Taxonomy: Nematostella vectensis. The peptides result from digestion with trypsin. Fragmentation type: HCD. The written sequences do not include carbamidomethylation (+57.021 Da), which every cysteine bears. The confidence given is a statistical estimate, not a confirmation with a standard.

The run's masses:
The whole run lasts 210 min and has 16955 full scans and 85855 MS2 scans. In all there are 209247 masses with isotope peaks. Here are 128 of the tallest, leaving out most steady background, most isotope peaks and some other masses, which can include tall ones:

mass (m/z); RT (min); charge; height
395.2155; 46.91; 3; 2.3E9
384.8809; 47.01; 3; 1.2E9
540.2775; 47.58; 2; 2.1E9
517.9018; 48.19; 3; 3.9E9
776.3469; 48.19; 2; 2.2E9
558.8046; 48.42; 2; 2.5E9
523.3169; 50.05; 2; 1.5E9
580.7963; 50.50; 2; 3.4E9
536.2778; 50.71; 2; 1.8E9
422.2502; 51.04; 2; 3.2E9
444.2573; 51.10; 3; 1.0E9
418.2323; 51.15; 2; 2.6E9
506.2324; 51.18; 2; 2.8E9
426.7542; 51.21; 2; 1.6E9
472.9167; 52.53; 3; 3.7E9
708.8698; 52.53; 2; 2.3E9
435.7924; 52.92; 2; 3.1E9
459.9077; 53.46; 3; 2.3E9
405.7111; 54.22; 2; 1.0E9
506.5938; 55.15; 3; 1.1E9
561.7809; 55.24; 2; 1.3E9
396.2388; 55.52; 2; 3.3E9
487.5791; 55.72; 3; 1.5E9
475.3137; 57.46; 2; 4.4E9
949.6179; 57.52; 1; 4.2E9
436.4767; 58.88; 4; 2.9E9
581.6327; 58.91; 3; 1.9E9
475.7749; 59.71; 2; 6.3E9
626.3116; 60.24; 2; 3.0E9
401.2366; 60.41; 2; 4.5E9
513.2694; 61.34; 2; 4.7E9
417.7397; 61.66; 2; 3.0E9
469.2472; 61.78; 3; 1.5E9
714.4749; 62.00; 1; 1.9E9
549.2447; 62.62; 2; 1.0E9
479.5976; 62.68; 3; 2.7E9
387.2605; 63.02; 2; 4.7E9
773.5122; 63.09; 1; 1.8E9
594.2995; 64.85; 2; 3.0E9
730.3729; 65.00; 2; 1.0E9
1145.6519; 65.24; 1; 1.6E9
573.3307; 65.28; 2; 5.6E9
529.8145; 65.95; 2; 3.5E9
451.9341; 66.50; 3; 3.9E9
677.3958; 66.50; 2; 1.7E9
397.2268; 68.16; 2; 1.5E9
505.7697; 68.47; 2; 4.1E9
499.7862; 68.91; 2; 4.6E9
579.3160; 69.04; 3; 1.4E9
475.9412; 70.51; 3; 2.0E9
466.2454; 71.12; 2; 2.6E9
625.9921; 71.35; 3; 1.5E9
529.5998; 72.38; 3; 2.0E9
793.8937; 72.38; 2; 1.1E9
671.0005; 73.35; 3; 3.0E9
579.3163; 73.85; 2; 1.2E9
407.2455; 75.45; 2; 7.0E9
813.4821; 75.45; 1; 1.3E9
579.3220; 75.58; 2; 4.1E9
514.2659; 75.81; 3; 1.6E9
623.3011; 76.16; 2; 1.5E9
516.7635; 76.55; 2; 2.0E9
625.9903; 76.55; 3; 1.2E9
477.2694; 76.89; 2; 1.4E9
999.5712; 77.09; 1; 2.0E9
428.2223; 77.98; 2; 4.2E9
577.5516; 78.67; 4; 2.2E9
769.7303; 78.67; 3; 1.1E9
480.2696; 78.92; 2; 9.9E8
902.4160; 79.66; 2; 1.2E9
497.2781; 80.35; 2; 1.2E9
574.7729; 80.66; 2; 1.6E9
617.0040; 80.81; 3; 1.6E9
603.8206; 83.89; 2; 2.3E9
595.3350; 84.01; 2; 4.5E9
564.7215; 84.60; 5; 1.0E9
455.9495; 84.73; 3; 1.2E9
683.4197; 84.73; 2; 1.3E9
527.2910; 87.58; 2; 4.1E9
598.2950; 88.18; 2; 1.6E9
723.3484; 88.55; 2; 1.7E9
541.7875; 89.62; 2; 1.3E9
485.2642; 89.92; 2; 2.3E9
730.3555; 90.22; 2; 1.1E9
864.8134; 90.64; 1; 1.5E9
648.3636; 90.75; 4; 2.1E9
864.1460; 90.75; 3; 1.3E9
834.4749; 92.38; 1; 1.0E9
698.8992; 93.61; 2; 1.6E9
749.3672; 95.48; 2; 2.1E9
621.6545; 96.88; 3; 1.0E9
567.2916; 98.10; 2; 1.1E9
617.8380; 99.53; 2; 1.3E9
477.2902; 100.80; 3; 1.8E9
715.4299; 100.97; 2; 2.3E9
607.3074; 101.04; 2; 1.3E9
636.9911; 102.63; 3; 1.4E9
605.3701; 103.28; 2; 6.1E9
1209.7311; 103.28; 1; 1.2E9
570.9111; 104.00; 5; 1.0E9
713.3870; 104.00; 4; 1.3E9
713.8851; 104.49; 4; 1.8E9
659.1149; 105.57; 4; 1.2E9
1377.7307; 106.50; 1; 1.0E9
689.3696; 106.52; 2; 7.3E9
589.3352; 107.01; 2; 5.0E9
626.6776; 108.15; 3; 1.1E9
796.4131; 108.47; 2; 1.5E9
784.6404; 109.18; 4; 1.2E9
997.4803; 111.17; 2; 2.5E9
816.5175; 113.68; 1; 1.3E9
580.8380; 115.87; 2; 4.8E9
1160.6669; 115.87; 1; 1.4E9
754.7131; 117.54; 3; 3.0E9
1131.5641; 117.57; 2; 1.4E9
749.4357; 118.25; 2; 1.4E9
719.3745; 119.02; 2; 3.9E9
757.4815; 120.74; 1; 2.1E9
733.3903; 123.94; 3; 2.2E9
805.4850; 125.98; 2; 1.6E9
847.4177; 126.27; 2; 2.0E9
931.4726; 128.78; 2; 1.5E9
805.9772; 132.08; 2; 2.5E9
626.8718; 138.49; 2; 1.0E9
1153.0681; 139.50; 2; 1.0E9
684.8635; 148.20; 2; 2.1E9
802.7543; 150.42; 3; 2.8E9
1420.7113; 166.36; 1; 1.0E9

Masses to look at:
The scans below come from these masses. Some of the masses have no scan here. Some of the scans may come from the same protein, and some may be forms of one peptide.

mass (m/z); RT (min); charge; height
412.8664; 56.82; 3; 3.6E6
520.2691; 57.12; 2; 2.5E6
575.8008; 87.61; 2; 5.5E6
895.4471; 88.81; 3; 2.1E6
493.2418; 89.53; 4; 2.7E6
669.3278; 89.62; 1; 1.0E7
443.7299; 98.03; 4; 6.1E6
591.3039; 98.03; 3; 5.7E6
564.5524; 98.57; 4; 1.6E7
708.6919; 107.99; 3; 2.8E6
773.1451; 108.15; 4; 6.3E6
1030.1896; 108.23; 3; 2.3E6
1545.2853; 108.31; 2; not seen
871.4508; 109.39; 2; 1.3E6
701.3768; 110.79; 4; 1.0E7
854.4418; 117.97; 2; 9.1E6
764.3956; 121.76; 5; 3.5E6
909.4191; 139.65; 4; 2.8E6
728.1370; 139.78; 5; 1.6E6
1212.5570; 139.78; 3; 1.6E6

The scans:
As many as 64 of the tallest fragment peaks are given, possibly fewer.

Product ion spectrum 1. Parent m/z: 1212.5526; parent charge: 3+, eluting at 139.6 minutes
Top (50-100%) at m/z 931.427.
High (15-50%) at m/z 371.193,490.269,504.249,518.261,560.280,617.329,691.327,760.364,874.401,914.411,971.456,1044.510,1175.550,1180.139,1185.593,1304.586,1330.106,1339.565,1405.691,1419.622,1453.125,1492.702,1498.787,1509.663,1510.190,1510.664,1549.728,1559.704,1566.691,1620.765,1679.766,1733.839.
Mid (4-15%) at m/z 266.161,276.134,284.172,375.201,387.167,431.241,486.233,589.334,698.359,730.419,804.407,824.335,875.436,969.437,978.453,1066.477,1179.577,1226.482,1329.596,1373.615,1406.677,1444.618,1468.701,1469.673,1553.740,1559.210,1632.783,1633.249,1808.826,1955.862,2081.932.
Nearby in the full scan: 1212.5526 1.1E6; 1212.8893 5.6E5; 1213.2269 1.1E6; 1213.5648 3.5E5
Proposed peptide: IEQFVICSPHDNISWEIFDEMIGNAEEFHK picked at isotope +1
Assignment confidence: 0.85
Close rivals: something else, probability 0.15
Protein: serine--tRNA ligase (NEMVEDRAFT_v1g239510, A7RN37)
Annotated peaks: y(2)-H2O = 266.161, int. QF = 276.134, y(2) = 284.172, b(3) = 371.193, int. QFV = 375.201, y(3) = 431.241, a(4) = 490.269, int. EQFV = 504.249, b(4) = 518.261, y(4) = 560.280, a(5) = 589.334, b(5) = 617.329, b(6) = 730.419, y(6) = 760.364, y(7) = 874.401, y(8)-NH3 = 914.411, y(8) = 931.427, b(16)-H2O²⁺ = 969.437, b(16)²⁺ = 978.453, y(9) = 1044.510, y(10) = 1175.550, y(11) = 1304.586, y(22)²⁺ = 1329.596, y(22)²⁺ M+1 = 1330.106, y(12) = 1419.622, y(24)-NH3²⁺ = 1444.618, y(24)²⁺ = 1453.125, y(25)²⁺ = 1509.663, b(13) = 1553.740, y(26)²⁺ = 1559.210, y(26)²⁺ M+1 = 1559.704, y(13) = 1566.691, y(14) = 1679.766, y(15) = 1808.826, y(17) = 2081.932

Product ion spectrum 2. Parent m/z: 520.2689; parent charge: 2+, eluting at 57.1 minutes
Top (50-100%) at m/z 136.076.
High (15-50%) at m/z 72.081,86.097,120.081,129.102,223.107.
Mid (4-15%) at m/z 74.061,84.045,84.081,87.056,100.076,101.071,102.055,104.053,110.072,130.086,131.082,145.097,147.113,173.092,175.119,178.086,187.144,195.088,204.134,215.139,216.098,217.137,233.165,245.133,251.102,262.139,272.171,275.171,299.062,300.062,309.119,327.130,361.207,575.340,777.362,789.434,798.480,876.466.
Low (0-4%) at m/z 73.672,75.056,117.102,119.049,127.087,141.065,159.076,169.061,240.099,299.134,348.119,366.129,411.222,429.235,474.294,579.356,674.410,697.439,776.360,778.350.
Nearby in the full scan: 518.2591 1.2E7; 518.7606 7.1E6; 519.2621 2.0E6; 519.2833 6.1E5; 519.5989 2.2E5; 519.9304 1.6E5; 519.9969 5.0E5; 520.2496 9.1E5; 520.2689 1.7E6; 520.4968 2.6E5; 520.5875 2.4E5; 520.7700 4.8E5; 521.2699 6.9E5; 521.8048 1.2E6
Proposed peptide: YSDVTLVDK
Assignment confidence: 0.99
Protein: serine--tRNA ligase (NEMVEDRAFT_v1g239510, A7RN37)
Annotated peaks: immonium V = 72.081, immonium T = 74.061, immonium K-NH3 = 84.081, immonium L/I = 86.097, y(1)-H2O = 129.102, y(1)-NH3 = 130.086, immonium Y = 136.076, y(1) = 147.113, int. TL-CO = 187.144, int. TL = 215.139, a(2) = 223.107, b(2) = 251.102, y(2) = 262.139, b(3)-H2O = 348.119, y(3) = 361.207, b(3) = 366.129, int. DVTL = 429.235, y(4) = 474.294, y(5) = 575.340, y(6) = 674.410, y(7) = 789.434, y(8) = 876.466

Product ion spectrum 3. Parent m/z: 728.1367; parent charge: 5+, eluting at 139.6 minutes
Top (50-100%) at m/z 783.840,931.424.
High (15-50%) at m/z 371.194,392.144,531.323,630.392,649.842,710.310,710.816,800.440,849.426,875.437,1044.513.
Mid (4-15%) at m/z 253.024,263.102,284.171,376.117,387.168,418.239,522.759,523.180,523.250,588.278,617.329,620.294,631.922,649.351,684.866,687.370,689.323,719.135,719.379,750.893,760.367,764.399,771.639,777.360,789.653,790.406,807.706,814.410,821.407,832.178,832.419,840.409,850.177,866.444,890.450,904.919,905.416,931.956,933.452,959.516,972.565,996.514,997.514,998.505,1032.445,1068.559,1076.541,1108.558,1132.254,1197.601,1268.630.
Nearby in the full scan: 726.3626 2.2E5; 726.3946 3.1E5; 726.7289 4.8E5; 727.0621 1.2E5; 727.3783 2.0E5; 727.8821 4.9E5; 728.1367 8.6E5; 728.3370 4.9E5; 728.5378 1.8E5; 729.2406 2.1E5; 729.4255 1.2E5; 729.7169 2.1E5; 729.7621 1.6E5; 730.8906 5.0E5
Proposed peptide: IEQFVICSPHDNISWEIFDEMIGNAEEFHK picked at isotope +2
Assignment confidence: 0.55
Close rivals: IEQFVICSPHDN(deam)ISWEIFDEMIGNAEEFHK picked at isotope +1, probability 0.35
Either deamidation, or the instrument picked a heavier isotope.
Protein: serine--tRNA ligase (NEMVEDRAFT_v1g239510, A7RN37)
Annotated peaks, assuming the first: y(2) = 284.171, b(3) = 371.194, int. DEM = 376.117, int. FDE = 392.144, y(9)²⁺ = 522.759, y(10)²⁺ = 588.278, b(5) = 617.329, y(5) = 689.323, y(12)²⁺ = 710.310, y(12)²⁺ M+1 = 710.816, y(6) = 760.367, b(13)²⁺ = 777.360, y(13)²⁺ = 783.840, b(7) = 890.450, y(15)²⁺ = 904.919, b(15)-NH3²⁺ = 905.416, y(8) = 931.424, y(17)-H2O²⁺ = 1032.445, y(9) = 1044.513

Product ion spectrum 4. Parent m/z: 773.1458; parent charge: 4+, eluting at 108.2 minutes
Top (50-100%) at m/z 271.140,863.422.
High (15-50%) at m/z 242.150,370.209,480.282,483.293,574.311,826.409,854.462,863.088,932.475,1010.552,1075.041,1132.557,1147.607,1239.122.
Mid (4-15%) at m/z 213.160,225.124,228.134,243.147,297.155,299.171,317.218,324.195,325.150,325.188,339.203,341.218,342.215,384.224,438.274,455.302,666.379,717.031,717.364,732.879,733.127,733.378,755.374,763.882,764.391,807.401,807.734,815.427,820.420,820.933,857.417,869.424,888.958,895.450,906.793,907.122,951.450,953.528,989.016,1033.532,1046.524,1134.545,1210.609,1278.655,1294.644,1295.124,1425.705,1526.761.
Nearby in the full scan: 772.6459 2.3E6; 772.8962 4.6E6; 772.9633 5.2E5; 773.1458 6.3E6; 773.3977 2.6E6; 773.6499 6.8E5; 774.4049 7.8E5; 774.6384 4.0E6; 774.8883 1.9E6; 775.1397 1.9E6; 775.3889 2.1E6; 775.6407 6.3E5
Proposed peptide: AAQVLQGGVDGDLSHLTFMHGVSTSVYGLK picked at isotope +2
Assignment confidence: 0.98
Protein: Aminomethyltransferase (NEMVEDRAFT_v1g137645, A7SY95)
Annotated peaks: int. VL = 213.160, int. QV = 228.134, int. LQ = 242.150, a(3) = 243.147, b(3) = 271.140, int. AQV = 299.171, y(3) = 317.218, int. QVL = 341.218, a(4) = 342.215, b(4) = 370.209, y(7)²⁺ = 384.224, y(4) = 480.282, b(5) = 483.293, y(11)²⁺ = 574.311, y(6) = 666.379, y(20)³⁺ = 717.031, y(20)³⁺ M+1 = 717.364, y(21)³⁺ = 755.374, y(14)²⁺ = 763.882, y(23)³⁺ = 807.401, y(23)³⁺ M+1 = 807.734, y(15)²⁺ = 820.420, y(24)³⁺ = 826.409, y(8) = 854.462, y(16)²⁺ = 888.958, y(26)³⁺ = 906.793, y(26)³⁺ M+1 = 907.122, y(17)²⁺ = 932.475, y(9) = 953.528, y(18)²⁺ = 989.016, y(10) = 1010.552, y(19)²⁺ = 1046.524, y(20)²⁺ = 1075.041, y(21)²⁺ = 1132.557, y(11) = 1147.607, y(23)²⁺ = 1210.609, y(24)²⁺ = 1239.122, y(12) = 1278.655, b(14)-NH3 = 1294.644, y(13) = 1425.705, y(14) = 1526.761

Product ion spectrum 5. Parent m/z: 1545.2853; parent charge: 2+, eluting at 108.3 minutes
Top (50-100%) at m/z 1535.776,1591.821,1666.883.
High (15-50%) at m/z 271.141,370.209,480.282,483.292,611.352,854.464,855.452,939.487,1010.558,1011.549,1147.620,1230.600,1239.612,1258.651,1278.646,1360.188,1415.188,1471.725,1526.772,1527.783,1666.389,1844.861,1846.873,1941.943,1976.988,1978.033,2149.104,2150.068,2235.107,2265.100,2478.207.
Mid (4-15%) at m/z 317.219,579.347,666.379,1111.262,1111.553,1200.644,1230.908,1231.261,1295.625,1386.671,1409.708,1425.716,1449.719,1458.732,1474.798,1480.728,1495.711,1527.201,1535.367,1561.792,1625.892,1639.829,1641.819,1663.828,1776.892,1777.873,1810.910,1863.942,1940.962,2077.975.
Proposed peptide: AAQVLQGGVDGDLSHLTFMHGVSTSVYGLK picked at isotope +2
Assignment confidence: 0.90
Close rivals: AAQVLQ(deam)GGVDGDLSHLTFMHGVSTSVYGLK picked at isotope +1, probability 0.05
Either deamidation, or the instrument picked a heavier isotope.
Protein: Aminomethyltransferase (NEMVEDRAFT_v1g137645, A7SY95)
Annotated peaks, assuming the first: b(3) = 271.141, y(3) = 317.219, b(4) = 370.209, y(4) = 480.282, b(5) = 483.292, y(5) = 579.347, b(6) = 611.352, y(6) = 666.379, y(8) = 854.464, b(10) = 939.487, y(10) = 1010.558, b(12) = 1111.553, y(11) = 1147.620, y(24)-NH3²⁺ = 1230.600, y(12) = 1278.646, b(26)-H2O²⁺ = 1295.625, y(13) = 1425.716, y(14) = 1526.772, y(14) M+1 = 1527.783, precursor-NH3²⁺ = 1535.776, b(16) = 1561.792, y(15) = 1639.829, y(16) = 1776.892, y(17) = 1863.942, b(19) = 1940.962, y(18) = 1976.988, b(20) = 2077.975, y(20) = 2149.104

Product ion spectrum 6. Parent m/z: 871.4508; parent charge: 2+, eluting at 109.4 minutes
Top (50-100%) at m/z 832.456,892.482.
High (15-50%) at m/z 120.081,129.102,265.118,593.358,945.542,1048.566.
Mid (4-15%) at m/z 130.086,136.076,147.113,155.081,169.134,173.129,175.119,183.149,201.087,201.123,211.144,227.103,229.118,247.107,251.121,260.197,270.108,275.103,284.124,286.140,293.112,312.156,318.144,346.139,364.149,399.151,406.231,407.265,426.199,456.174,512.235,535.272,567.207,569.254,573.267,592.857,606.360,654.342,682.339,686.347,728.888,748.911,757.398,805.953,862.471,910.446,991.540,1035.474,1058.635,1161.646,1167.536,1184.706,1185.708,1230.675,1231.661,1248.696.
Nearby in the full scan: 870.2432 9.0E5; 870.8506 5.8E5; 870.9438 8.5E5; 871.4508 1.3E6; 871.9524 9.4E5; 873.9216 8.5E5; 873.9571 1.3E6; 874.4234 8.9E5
Proposed peptide: VEGPEGDLIPEAQFLK
Assignment confidence: 0.99
Protein: Splicing factor 3A subunit 1 (NEMVEDRAFT_v1g233857, A7RES3)
Annotated peaks: immonium F = 120.081, y(1)-H2O = 129.102, y(1)-NH3 = 130.086, y(1) = 147.113, a(2) = 201.123, b(2) = 229.118, y(2) = 260.197, int. EGP = 284.124, b(3) = 286.140, int. PEGD = 399.151, y(3) = 407.265, int. PEAQ = 426.199, b(5) = 512.235, b(6) = 569.254, int. PEAQF = 573.267, y(5) = 606.360, int. PEAQFL = 686.347, y(13)²⁺ = 728.888, y(14)²⁺ = 757.398, y(7) = 832.456, b(9) = 910.446, y(8) = 945.542, y(11) = 1230.675

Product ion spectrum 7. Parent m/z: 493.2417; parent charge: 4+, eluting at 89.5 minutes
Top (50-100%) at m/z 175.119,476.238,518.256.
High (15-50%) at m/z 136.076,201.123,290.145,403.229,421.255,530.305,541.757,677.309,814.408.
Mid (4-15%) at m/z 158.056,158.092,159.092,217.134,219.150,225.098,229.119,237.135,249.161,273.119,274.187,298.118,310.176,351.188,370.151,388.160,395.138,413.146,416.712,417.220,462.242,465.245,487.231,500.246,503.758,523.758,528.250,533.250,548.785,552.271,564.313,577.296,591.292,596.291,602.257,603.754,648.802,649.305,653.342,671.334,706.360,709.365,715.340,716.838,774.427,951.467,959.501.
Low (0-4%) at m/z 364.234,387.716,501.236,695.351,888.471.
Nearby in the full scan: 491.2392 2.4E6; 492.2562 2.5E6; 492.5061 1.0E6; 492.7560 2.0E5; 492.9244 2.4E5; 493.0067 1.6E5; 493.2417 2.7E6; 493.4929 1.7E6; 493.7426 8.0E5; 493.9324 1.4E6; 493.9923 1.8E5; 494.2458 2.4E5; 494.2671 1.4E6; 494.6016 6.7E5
Proposed peptide: YSHVDLVHMVDGVDIDR
Assignment confidence: 0.99
Protein: serine--tRNA ligase (NEMVEDRAFT_v1g239510, A7RN37)
Annotated peaks: immonium Y = 136.076, y(1)-NH3 = 158.092, y(1) = 175.119, int. DL-CO = 201.123, int. SH = 225.098, int. DL = 229.119, int. HV = 237.135, y(2)-NH3 = 273.119, y(2) = 290.145, b(3)-H2O = 370.151, b(3) = 388.160, y(3) = 403.229, int. HVDL = 465.245, b(8)²⁺ = 476.238, b(4) = 487.231, y(4)-H2O = 500.246, y(4) = 518.256, b(9)²⁺ = 541.757, b(10)²⁺ = 591.292, b(5) = 602.257, b(11)²⁺ = 648.802, b(11)²⁺ M+1 = 649.305, b(6) = 715.340, b(7) = 814.408, b(8) = 951.467

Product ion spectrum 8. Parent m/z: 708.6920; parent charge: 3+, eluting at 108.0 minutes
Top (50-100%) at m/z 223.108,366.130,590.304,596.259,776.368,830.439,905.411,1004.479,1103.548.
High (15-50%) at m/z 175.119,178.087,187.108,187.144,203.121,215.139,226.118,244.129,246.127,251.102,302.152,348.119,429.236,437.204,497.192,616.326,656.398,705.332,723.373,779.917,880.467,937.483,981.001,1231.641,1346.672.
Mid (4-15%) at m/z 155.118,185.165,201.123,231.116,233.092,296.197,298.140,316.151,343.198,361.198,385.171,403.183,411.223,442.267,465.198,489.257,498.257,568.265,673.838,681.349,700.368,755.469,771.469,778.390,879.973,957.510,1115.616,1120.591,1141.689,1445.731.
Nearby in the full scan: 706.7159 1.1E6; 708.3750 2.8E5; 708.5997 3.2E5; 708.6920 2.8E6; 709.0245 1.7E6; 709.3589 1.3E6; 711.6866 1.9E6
Compared with scan 2, the neutral mass is about 1084.53 Da heavier. The peaks in common include that scan's b(2) and b(3). Moved by the same mass: scan 2's y(1) to 1231.641 (y(10) here), y(2) to 1346.672 (y(11) here), y(3) to 1445.731 (y(12) here).
Proposed peptide: YSDVTLVDKVVEADTQWR
Assignment confidence: 0.99
Protein: serine--tRNA ligase (NEMVEDRAFT_v1g239510, A7RN37)
Annotated peaks: y(1) = 175.119, int. TL-CO = 187.144, int. VT = 201.123, int. TL = 215.139, a(2) = 223.108, b(2)-H2O = 233.092, int. DK = 244.129, b(2) = 251.102, int. DVT-H2O = 298.140, int. DVT = 316.151, int. VDK = 343.198, b(3)-H2O = 348.119, y(2) = 361.198, b(3) = 366.130, int. SDVT = 403.183, int. DVTL = 429.236, a(4) = 437.204, int. VDKV = 442.267, b(4) = 465.198, y(3) = 489.257, y(4) = 590.304, y(10)²⁺ = 616.326, y(11)²⁺ = 673.838, y(5) = 705.332, y(12)²⁺ = 723.373, y(6) = 776.368, b(7) = 778.390, y(13)²⁺ = 779.917, y(14)²⁺ = 830.439, y(15)²⁺ = 879.973, y(15)²⁺ M+1 = 880.467, y(7) = 905.411, y(16)²⁺ = 937.483, y(17)²⁺ = 981.001, y(8) = 1004.479, y(9) = 1103.548, b(10) = 1120.591, y(10) = 1231.641, y(11) = 1346.672, y(12) = 1445.731

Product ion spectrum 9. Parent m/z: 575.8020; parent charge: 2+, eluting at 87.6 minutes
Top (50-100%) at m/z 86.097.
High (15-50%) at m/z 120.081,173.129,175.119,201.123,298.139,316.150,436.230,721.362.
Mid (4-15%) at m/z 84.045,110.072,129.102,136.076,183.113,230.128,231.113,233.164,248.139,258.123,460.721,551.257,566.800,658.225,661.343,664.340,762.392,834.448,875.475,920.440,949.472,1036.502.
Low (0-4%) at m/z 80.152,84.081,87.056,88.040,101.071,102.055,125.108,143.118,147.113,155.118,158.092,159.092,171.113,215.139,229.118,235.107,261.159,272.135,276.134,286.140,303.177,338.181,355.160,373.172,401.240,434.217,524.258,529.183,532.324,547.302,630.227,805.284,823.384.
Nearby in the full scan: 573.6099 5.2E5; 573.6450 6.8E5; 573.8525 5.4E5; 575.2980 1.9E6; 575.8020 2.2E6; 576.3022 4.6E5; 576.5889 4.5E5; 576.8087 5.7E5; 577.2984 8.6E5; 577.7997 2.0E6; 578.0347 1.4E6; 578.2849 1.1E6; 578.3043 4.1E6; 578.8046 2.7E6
Proposed peptide: QFLTNLMQR
Assignment confidence: 0.90
Protein: Splicing factor 3A subunit 1 (NEMVEDRAFT_v1g233857, A7RES3)
Annotated peaks: immonium Q-NH3 = 84.045, immonium L/I = 86.097, immonium N = 87.056, a(1) = 101.071, immonium F = 120.081, y(1)-NH3 = 158.092, y(1) = 175.119, a(2) = 248.139, b(2)-H2O = 258.123, b(2) = 276.134, y(2) = 303.177, y(3) = 434.217, y(4) = 547.302, precursor-H2O²⁺ = 566.800, y(5) = 661.343, y(6) = 762.392, y(7) = 875.475
Likely interfering peptide: LSDLGIDFNR (2+), giving b(2) = 201.123, b(3) = 316.150, y(3) = 436.230, y(4) = 551.257, y(5) = 664.340, y(6) = 721.362, y(7) = 834.448, y(8) = 949.472, y(9) = 1036.502

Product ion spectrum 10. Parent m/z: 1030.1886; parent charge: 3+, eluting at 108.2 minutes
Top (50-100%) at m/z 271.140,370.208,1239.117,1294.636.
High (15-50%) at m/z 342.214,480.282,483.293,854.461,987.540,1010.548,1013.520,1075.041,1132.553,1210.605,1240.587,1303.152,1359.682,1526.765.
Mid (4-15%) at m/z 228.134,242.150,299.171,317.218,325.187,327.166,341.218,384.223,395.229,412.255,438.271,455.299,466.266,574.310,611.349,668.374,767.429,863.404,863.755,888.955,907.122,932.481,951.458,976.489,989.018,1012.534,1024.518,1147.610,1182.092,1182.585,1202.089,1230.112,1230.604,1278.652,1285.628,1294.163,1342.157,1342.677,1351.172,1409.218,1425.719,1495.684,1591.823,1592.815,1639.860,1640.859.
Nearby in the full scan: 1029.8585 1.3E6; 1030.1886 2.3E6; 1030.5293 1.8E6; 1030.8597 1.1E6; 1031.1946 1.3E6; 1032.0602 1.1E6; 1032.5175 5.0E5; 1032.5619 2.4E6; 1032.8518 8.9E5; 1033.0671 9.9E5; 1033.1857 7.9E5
Proposed peptide: AAQVLQGGVDGDLSHLTFMHGVSTSVYGLK picked at isotope +1
Assignment confidence: 0.99
Protein: Aminomethyltransferase (NEMVEDRAFT_v1g137645, A7SY95)
Annotated peaks: int. QV = 228.134, int. LQ = 242.150, b(3) = 271.140, int. AQV = 299.171, y(3) = 317.218, int. QVL = 341.218, a(4) = 342.214, b(4) = 370.208, y(7)²⁺ = 384.223, int. AQVL = 412.255, a(5) = 455.299, b(5)-NH3 = 466.266, y(4) = 480.282, b(5) = 483.293, y(11)²⁺ = 574.310, b(6) = 611.349, b(7) = 668.374, y(7) = 767.429, y(8) = 854.461, y(16)²⁺ = 888.955, y(17)²⁺ = 932.481, y(18)²⁺ = 989.018, y(10) = 1010.548, y(20)²⁺ = 1075.041, y(21)²⁺ = 1132.553, y(11) = 1147.610, y(22)²⁺ = 1182.092, y(22)²⁺ M+1 = 1182.585, y(23)-NH3²⁺ = 1202.089, y(23)²⁺ = 1210.605, y(24)-H2O²⁺ = 1230.112, y(24)-NH3²⁺ = 1230.604, y(24)²⁺ = 1239.117, y(12) = 1278.652, b(14)-NH3 = 1294.636, y(25)²⁺ = 1303.152, y(26)-NH3²⁺ = 1351.172, y(26)²⁺ = 1359.682, y(27)²⁺ = 1409.218, y(13) = 1425.719, y(14) = 1526.765, y(15) = 1639.860, y(15) M+1 = 1640.859

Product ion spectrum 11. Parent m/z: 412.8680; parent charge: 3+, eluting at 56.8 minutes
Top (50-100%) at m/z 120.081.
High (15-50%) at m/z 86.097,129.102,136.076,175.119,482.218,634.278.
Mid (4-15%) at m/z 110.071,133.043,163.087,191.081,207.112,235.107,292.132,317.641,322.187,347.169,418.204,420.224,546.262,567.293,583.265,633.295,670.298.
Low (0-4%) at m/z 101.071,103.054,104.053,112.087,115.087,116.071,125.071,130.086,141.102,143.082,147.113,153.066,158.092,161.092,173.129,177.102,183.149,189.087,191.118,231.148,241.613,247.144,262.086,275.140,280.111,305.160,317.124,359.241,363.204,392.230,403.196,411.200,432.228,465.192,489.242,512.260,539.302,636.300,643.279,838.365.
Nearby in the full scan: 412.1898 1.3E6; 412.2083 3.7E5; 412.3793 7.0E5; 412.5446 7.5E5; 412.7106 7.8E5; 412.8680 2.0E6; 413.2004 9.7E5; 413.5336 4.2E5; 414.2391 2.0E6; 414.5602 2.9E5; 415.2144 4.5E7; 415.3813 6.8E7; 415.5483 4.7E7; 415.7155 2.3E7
Proposed peptide: KYAGFSTCFR
Assignment confidence: 0.90
Protein: serine--tRNA ligase (NEMVEDRAFT_v1g239510, A7RN37)
Annotated peaks: immonium R-NH3 = 112.087, immonium F = 120.081, immonium C(cam) = 133.043, immonium Y = 136.076, y(1)-NH3 = 158.092, int. ST-CO = 161.092, y(1) = 175.119, int. ST = 189.087, int. YA-CO = 207.112, int. YA = 235.107, y(3)²⁺ = 241.613, int. TC = 262.086, b(2)-NH3 = 275.140, y(7)³⁺ = 292.132, y(2)-NH3 = 305.160, y(2) = 322.187, b(3) = 363.204, a(4) = 392.230, b(4)-NH3 = 403.196, b(4) = 420.224, y(3)-NH3 = 465.192, y(3) = 482.218, a(5) = 539.302, b(5) = 567.293, y(4) = 583.265, y(5) = 670.298

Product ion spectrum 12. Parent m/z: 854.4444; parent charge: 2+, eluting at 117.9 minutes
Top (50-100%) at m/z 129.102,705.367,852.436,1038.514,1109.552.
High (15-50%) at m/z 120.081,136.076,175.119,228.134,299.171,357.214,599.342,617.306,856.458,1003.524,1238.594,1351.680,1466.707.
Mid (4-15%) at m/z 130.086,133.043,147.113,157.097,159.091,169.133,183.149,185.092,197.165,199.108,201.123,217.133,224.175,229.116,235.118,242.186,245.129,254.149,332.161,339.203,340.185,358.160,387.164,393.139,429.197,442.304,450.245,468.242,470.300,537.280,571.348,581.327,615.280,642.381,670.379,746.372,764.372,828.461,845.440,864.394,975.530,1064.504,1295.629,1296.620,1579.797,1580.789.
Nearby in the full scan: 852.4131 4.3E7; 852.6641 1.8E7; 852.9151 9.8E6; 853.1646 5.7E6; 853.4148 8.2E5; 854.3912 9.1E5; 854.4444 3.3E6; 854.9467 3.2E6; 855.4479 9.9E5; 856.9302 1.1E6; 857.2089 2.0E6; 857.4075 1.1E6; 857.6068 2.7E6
Proposed peptide: KLDLEAWFPASGAFR
Assignment confidence: 0.99
Protein: serine--tRNA ligase (NEMVEDRAFT_v1g239510, A7RN37)
Annotated peaks: immonium F = 120.081, immonium W = 159.091, y(1) = 175.119, int. FP-CO = 217.133, b(2)-H2O = 224.175, b(2) = 242.186, int. FP = 245.129, b(3)-H2O = 339.203, b(3)-NH3 = 340.185, b(3) = 357.214, int. DLE = 358.160, int. EAW = 387.164, int. DLEA = 429.197, a(4) = 442.304, y(4) = 450.245, b(4) = 470.300, y(5) = 537.280, a(5) = 571.348, b(5)-H2O = 581.327, b(5) = 599.342, a(6) = 642.381, b(6) = 670.379, y(7) = 705.367, a(7) = 828.461, precursor-H2O²⁺ = 845.440, y(8) = 852.436, b(7) = 856.458, a(8) = 975.530, b(8) = 1003.524, y(9) = 1038.514, y(10) = 1109.552, y(11) = 1238.594, y(12) = 1351.680, y(13) = 1466.707, y(14) = 1579.797, y(14) M+1 = 1580.789

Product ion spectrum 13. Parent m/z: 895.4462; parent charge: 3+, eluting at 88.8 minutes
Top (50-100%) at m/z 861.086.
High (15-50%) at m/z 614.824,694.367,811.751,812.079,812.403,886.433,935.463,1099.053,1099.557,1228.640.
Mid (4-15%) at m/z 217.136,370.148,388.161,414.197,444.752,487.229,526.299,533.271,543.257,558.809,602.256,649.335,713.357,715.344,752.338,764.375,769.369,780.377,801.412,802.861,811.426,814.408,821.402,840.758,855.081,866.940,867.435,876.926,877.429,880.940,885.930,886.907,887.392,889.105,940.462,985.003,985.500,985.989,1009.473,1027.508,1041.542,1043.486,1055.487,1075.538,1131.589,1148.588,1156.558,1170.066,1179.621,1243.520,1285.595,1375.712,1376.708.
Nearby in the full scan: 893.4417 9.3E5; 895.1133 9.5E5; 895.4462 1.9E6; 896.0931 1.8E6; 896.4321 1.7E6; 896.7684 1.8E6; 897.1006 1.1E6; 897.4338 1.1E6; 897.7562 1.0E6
Proposed peptide: YSHVDLVHMVDGVDIDRGSVVAGSR picked at isotope +1
Assignment confidence: 0.90
Protein: serine--tRNA ligase (NEMVEDRAFT_v1g239510, A7RN37)
Annotated peaks: b(3)-H2O = 370.148, b(3) = 388.161, y(9)²⁺ = 444.752, b(4) = 487.229, y(11)²⁺ = 558.809, b(5) = 602.256, y(14)²⁺ = 694.367, b(6) = 715.344, y(16)²⁺ = 801.412, y(23)³⁺ = 811.751, y(23)³⁺ M+1 = 812.079, b(7) = 814.408, y(24)³⁺ = 840.758, y(17)²⁺ = 866.940, y(17)²⁺ M+1 = 867.435, precursor-H2O³⁺ = 889.105, y(18)²⁺ = 935.463, y(19)²⁺ = 985.003, y(19)²⁺ M+1 = 985.500, y(20)²⁺ = 1041.542, y(21)²⁺ = 1099.053, y(21)²⁺ M+1 = 1099.557, y(22)²⁺ = 1148.588

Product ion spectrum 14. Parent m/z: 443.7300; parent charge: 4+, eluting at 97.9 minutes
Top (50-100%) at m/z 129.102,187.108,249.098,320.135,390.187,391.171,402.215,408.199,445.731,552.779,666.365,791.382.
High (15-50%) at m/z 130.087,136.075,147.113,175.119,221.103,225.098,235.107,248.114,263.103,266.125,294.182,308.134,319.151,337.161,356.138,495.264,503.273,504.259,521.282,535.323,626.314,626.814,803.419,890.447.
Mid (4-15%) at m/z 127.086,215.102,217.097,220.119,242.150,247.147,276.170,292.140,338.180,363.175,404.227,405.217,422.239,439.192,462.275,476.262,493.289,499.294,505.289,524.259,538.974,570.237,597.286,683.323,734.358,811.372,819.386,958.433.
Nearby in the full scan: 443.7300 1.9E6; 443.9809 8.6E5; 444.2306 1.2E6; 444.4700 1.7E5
Proposed peptide: QHAAIFDVSHMLQFK
Assignment confidence: 0.99
Protein: Aminomethyltransferase (NEMVEDRAFT_v1g137645, A7SY95)
Annotated peaks: y(1)-H2O = 129.102, y(1)-NH3 = 130.087, y(1) = 147.113, int. VS = 187.108, int. DV = 215.102, int. SH = 225.098, int. FD-CO = 235.107, int. LQ = 242.150, b(2)-H2O = 248.114, b(2)-NH3 = 249.098, int. FD = 263.103, b(2) = 266.125, y(2)-H2O = 276.170, y(2) = 294.182, b(3)-H2O = 319.151, b(3)-NH3 = 320.135, b(3) = 337.161, int. SHM = 356.138, b(4)-H2O = 390.187, b(4)-NH3 = 391.171, y(6)²⁺ = 402.215, y(3)-H2O = 404.227, y(3)-NH3 = 405.217, b(4) = 408.199, y(3) = 422.239, int. DVSH = 439.192, y(7)²⁺ = 445.731, a(5) = 493.289, y(8)²⁺ = 495.264, b(5)-H2O = 503.273, b(5)-NH3 = 504.259, b(5) = 521.282, y(4) = 535.323, y(9)²⁺ = 552.779, y(10)²⁺ = 626.314, y(10)²⁺ M+1 = 626.814, y(5) = 666.365, y(6) = 803.419, y(7) = 890.447

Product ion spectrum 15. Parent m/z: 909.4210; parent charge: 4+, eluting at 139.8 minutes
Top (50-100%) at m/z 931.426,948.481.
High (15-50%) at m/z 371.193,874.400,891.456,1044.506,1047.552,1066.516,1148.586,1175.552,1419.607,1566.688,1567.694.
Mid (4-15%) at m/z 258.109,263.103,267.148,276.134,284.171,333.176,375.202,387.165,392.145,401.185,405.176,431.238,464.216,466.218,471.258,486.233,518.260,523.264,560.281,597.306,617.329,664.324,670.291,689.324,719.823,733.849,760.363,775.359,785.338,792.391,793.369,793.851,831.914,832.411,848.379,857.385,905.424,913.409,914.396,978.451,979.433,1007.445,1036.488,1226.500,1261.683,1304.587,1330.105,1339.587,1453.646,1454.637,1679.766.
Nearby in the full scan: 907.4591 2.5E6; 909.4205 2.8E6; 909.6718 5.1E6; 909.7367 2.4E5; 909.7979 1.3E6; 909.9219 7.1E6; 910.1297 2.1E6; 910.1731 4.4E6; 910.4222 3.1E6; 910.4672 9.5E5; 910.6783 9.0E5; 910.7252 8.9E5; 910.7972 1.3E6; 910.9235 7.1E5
Proposed peptide: IEQFVICSPHDNISWEIFDEMIGNAEEFHK
Assignment confidence: 0.99
Protein: serine--tRNA ligase (NEMVEDRAFT_v1g239510, A7RN37)
Annotated peaks: int. EQ = 258.109, int. FD = 263.103, y(2)-NH3 = 267.148, int. QF = 276.134, y(2) = 284.171, b(3) = 371.193, int. QFV = 375.202, int. EQF-H2O = 387.165, int. FDE = 392.145, int. EQF = 405.176, y(3) = 431.238, y(8)²⁺ = 466.218, b(4) = 518.260, y(4) = 560.281, b(5) = 617.329, y(5) = 689.324, y(6) = 760.363, y(7)-NH3 = 857.385, y(7) = 874.400, b(15)-NH3²⁺ = 905.424, y(8)-H2O = 913.409, y(8)-NH3 = 914.396, y(8) = 931.426, b(16)²⁺ = 978.451, y(9) = 1044.506, y(10) = 1175.552, y(11) = 1304.587, y(12) = 1419.607, y(13) = 1566.688, y(13) M+1 = 1567.694, y(14) = 1679.766

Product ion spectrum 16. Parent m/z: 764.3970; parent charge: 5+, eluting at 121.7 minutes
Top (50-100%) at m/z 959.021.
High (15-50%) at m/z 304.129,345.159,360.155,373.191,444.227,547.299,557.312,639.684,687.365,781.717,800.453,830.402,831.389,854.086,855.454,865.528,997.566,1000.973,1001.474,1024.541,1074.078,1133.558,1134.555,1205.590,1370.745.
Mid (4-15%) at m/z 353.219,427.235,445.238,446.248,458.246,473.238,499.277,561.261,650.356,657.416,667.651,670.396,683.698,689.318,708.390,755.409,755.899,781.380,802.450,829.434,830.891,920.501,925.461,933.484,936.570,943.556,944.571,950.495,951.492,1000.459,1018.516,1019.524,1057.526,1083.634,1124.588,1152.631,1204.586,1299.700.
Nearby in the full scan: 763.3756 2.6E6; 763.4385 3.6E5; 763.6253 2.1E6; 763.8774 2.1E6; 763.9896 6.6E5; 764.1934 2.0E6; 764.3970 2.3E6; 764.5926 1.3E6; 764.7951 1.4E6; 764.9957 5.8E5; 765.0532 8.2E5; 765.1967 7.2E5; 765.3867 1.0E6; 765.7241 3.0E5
Proposed peptide: VICAILENNQTEEGVVMPQALHPYLPQDLHFLK picked at isotope +1
Assignment confidence: 0.85
Close rivals: something else, probability 0.15
Protein: serine--tRNA ligase (NEMVEDRAFT_v1g239510, A7RN37)
Annotated peaks: int. ICA = 345.159, b(3) = 373.191, int. VVMP = 427.235, b(4) = 444.227, int. ICAI = 458.246, y(8)²⁺ = 499.277, int. PQALH = 547.299, b(5) = 557.312, y(16)³⁺ = 639.684, b(6) = 670.396, y(6)-NH3 = 755.409, y(16)²⁺ = 959.021, y(17)²⁺ = 1024.541, y(18)²⁺ = 1074.078, y(11) = 1370.745

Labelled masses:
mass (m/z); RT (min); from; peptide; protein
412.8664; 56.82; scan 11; KYAGFSTCFR; serine--tRNA ligase (A7RN37)
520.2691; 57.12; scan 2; YSDVTLVDK; serine--tRNA ligase (A7RN37)
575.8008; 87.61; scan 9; QFLTNLMQR; Splicing factor 3A subunit 1 (A7RES3)
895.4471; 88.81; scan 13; YSHVDLVHMVDGVDIDRGSVVAGSR picked at isotope +1; serine--tRNA ligase (A7RN37)
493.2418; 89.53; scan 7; YSHVDLVHMVDGVDIDR; serine--tRNA ligase (A7RN37)
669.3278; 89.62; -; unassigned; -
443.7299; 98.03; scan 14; QHAAIFDVSHMLQFK; Aminomethyltransferase (A7SY95)
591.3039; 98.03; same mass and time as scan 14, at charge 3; QHAAIFDVSHMLQFK; Aminomethyltransferase (A7SY95)
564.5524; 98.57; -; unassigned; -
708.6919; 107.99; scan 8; YSDVTLVDKVVEADTQWR; serine--tRNA ligase (A7RN37)
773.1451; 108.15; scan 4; AAQVLQGGVDGDLSHLTFMHGVSTSVYGLK picked at isotope +2; Aminomethyltransferase (A7SY95)
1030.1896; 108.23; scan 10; AAQVLQGGVDGDLSHLTFMHGVSTSVYGLK picked at isotope +1; Aminomethyltransferase (A7SY95)
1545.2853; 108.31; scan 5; AAQVLQGGVDGDLSHLTFMHGVSTSVYGLK picked at isotope +2; Aminomethyltransferase (A7SY95)
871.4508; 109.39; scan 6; VEGPEGDLIPEAQFLK; Splicing factor 3A subunit 1 (A7RES3)
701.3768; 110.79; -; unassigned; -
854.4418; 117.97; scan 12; KLDLEAWFPASGAFR; serine--tRNA ligase (A7RN37)
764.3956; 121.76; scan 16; VICAILENNQTEEGVVMPQALHPYLPQDLHFLK picked at isotope +1; serine--tRNA ligase (A7RN37)
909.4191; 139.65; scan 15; IEQFVICSPHDNISWEIFDEMIGNAEEFHK; serine--tRNA ligase (A7RN37)
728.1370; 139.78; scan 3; IEQFVICSPHDNISWEIFDEMIGNAEEFHK picked at isotope +2 (uncertain); serine--tRNA ligase (A7RN37)
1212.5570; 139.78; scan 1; IEQFVICSPHDNISWEIFDEMIGNAEEFHK picked at isotope +1; serine--tRNA ligase (A7RN37)

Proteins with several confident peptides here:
- Scans 1, 2, 3, 7, 8, 11, 12, 13, 15 and 16: 8 peptides of serine--tRNA ligase (NEMVEDRAFT_v1g239510, A7RN37). These scans cover residues 27-44, 168-192, 290-299, 321-350, 373-387 and 433-465 of its 507 residues.
- Scans 4, 5, 10 and 14: 2 peptides of Aminomethyltransferase (NEMVEDRAFT_v1g137645, A7SY95). These scans cover residues 42-56 and 154-183 of its 373 residues.
- Scans 6 and 9: 2 peptides of Splicing factor 3A subunit 1 (NEMVEDRAFT_v1g233857, A7RES3). These scans cover residues 164-172 and 653-668 of its 762 residues.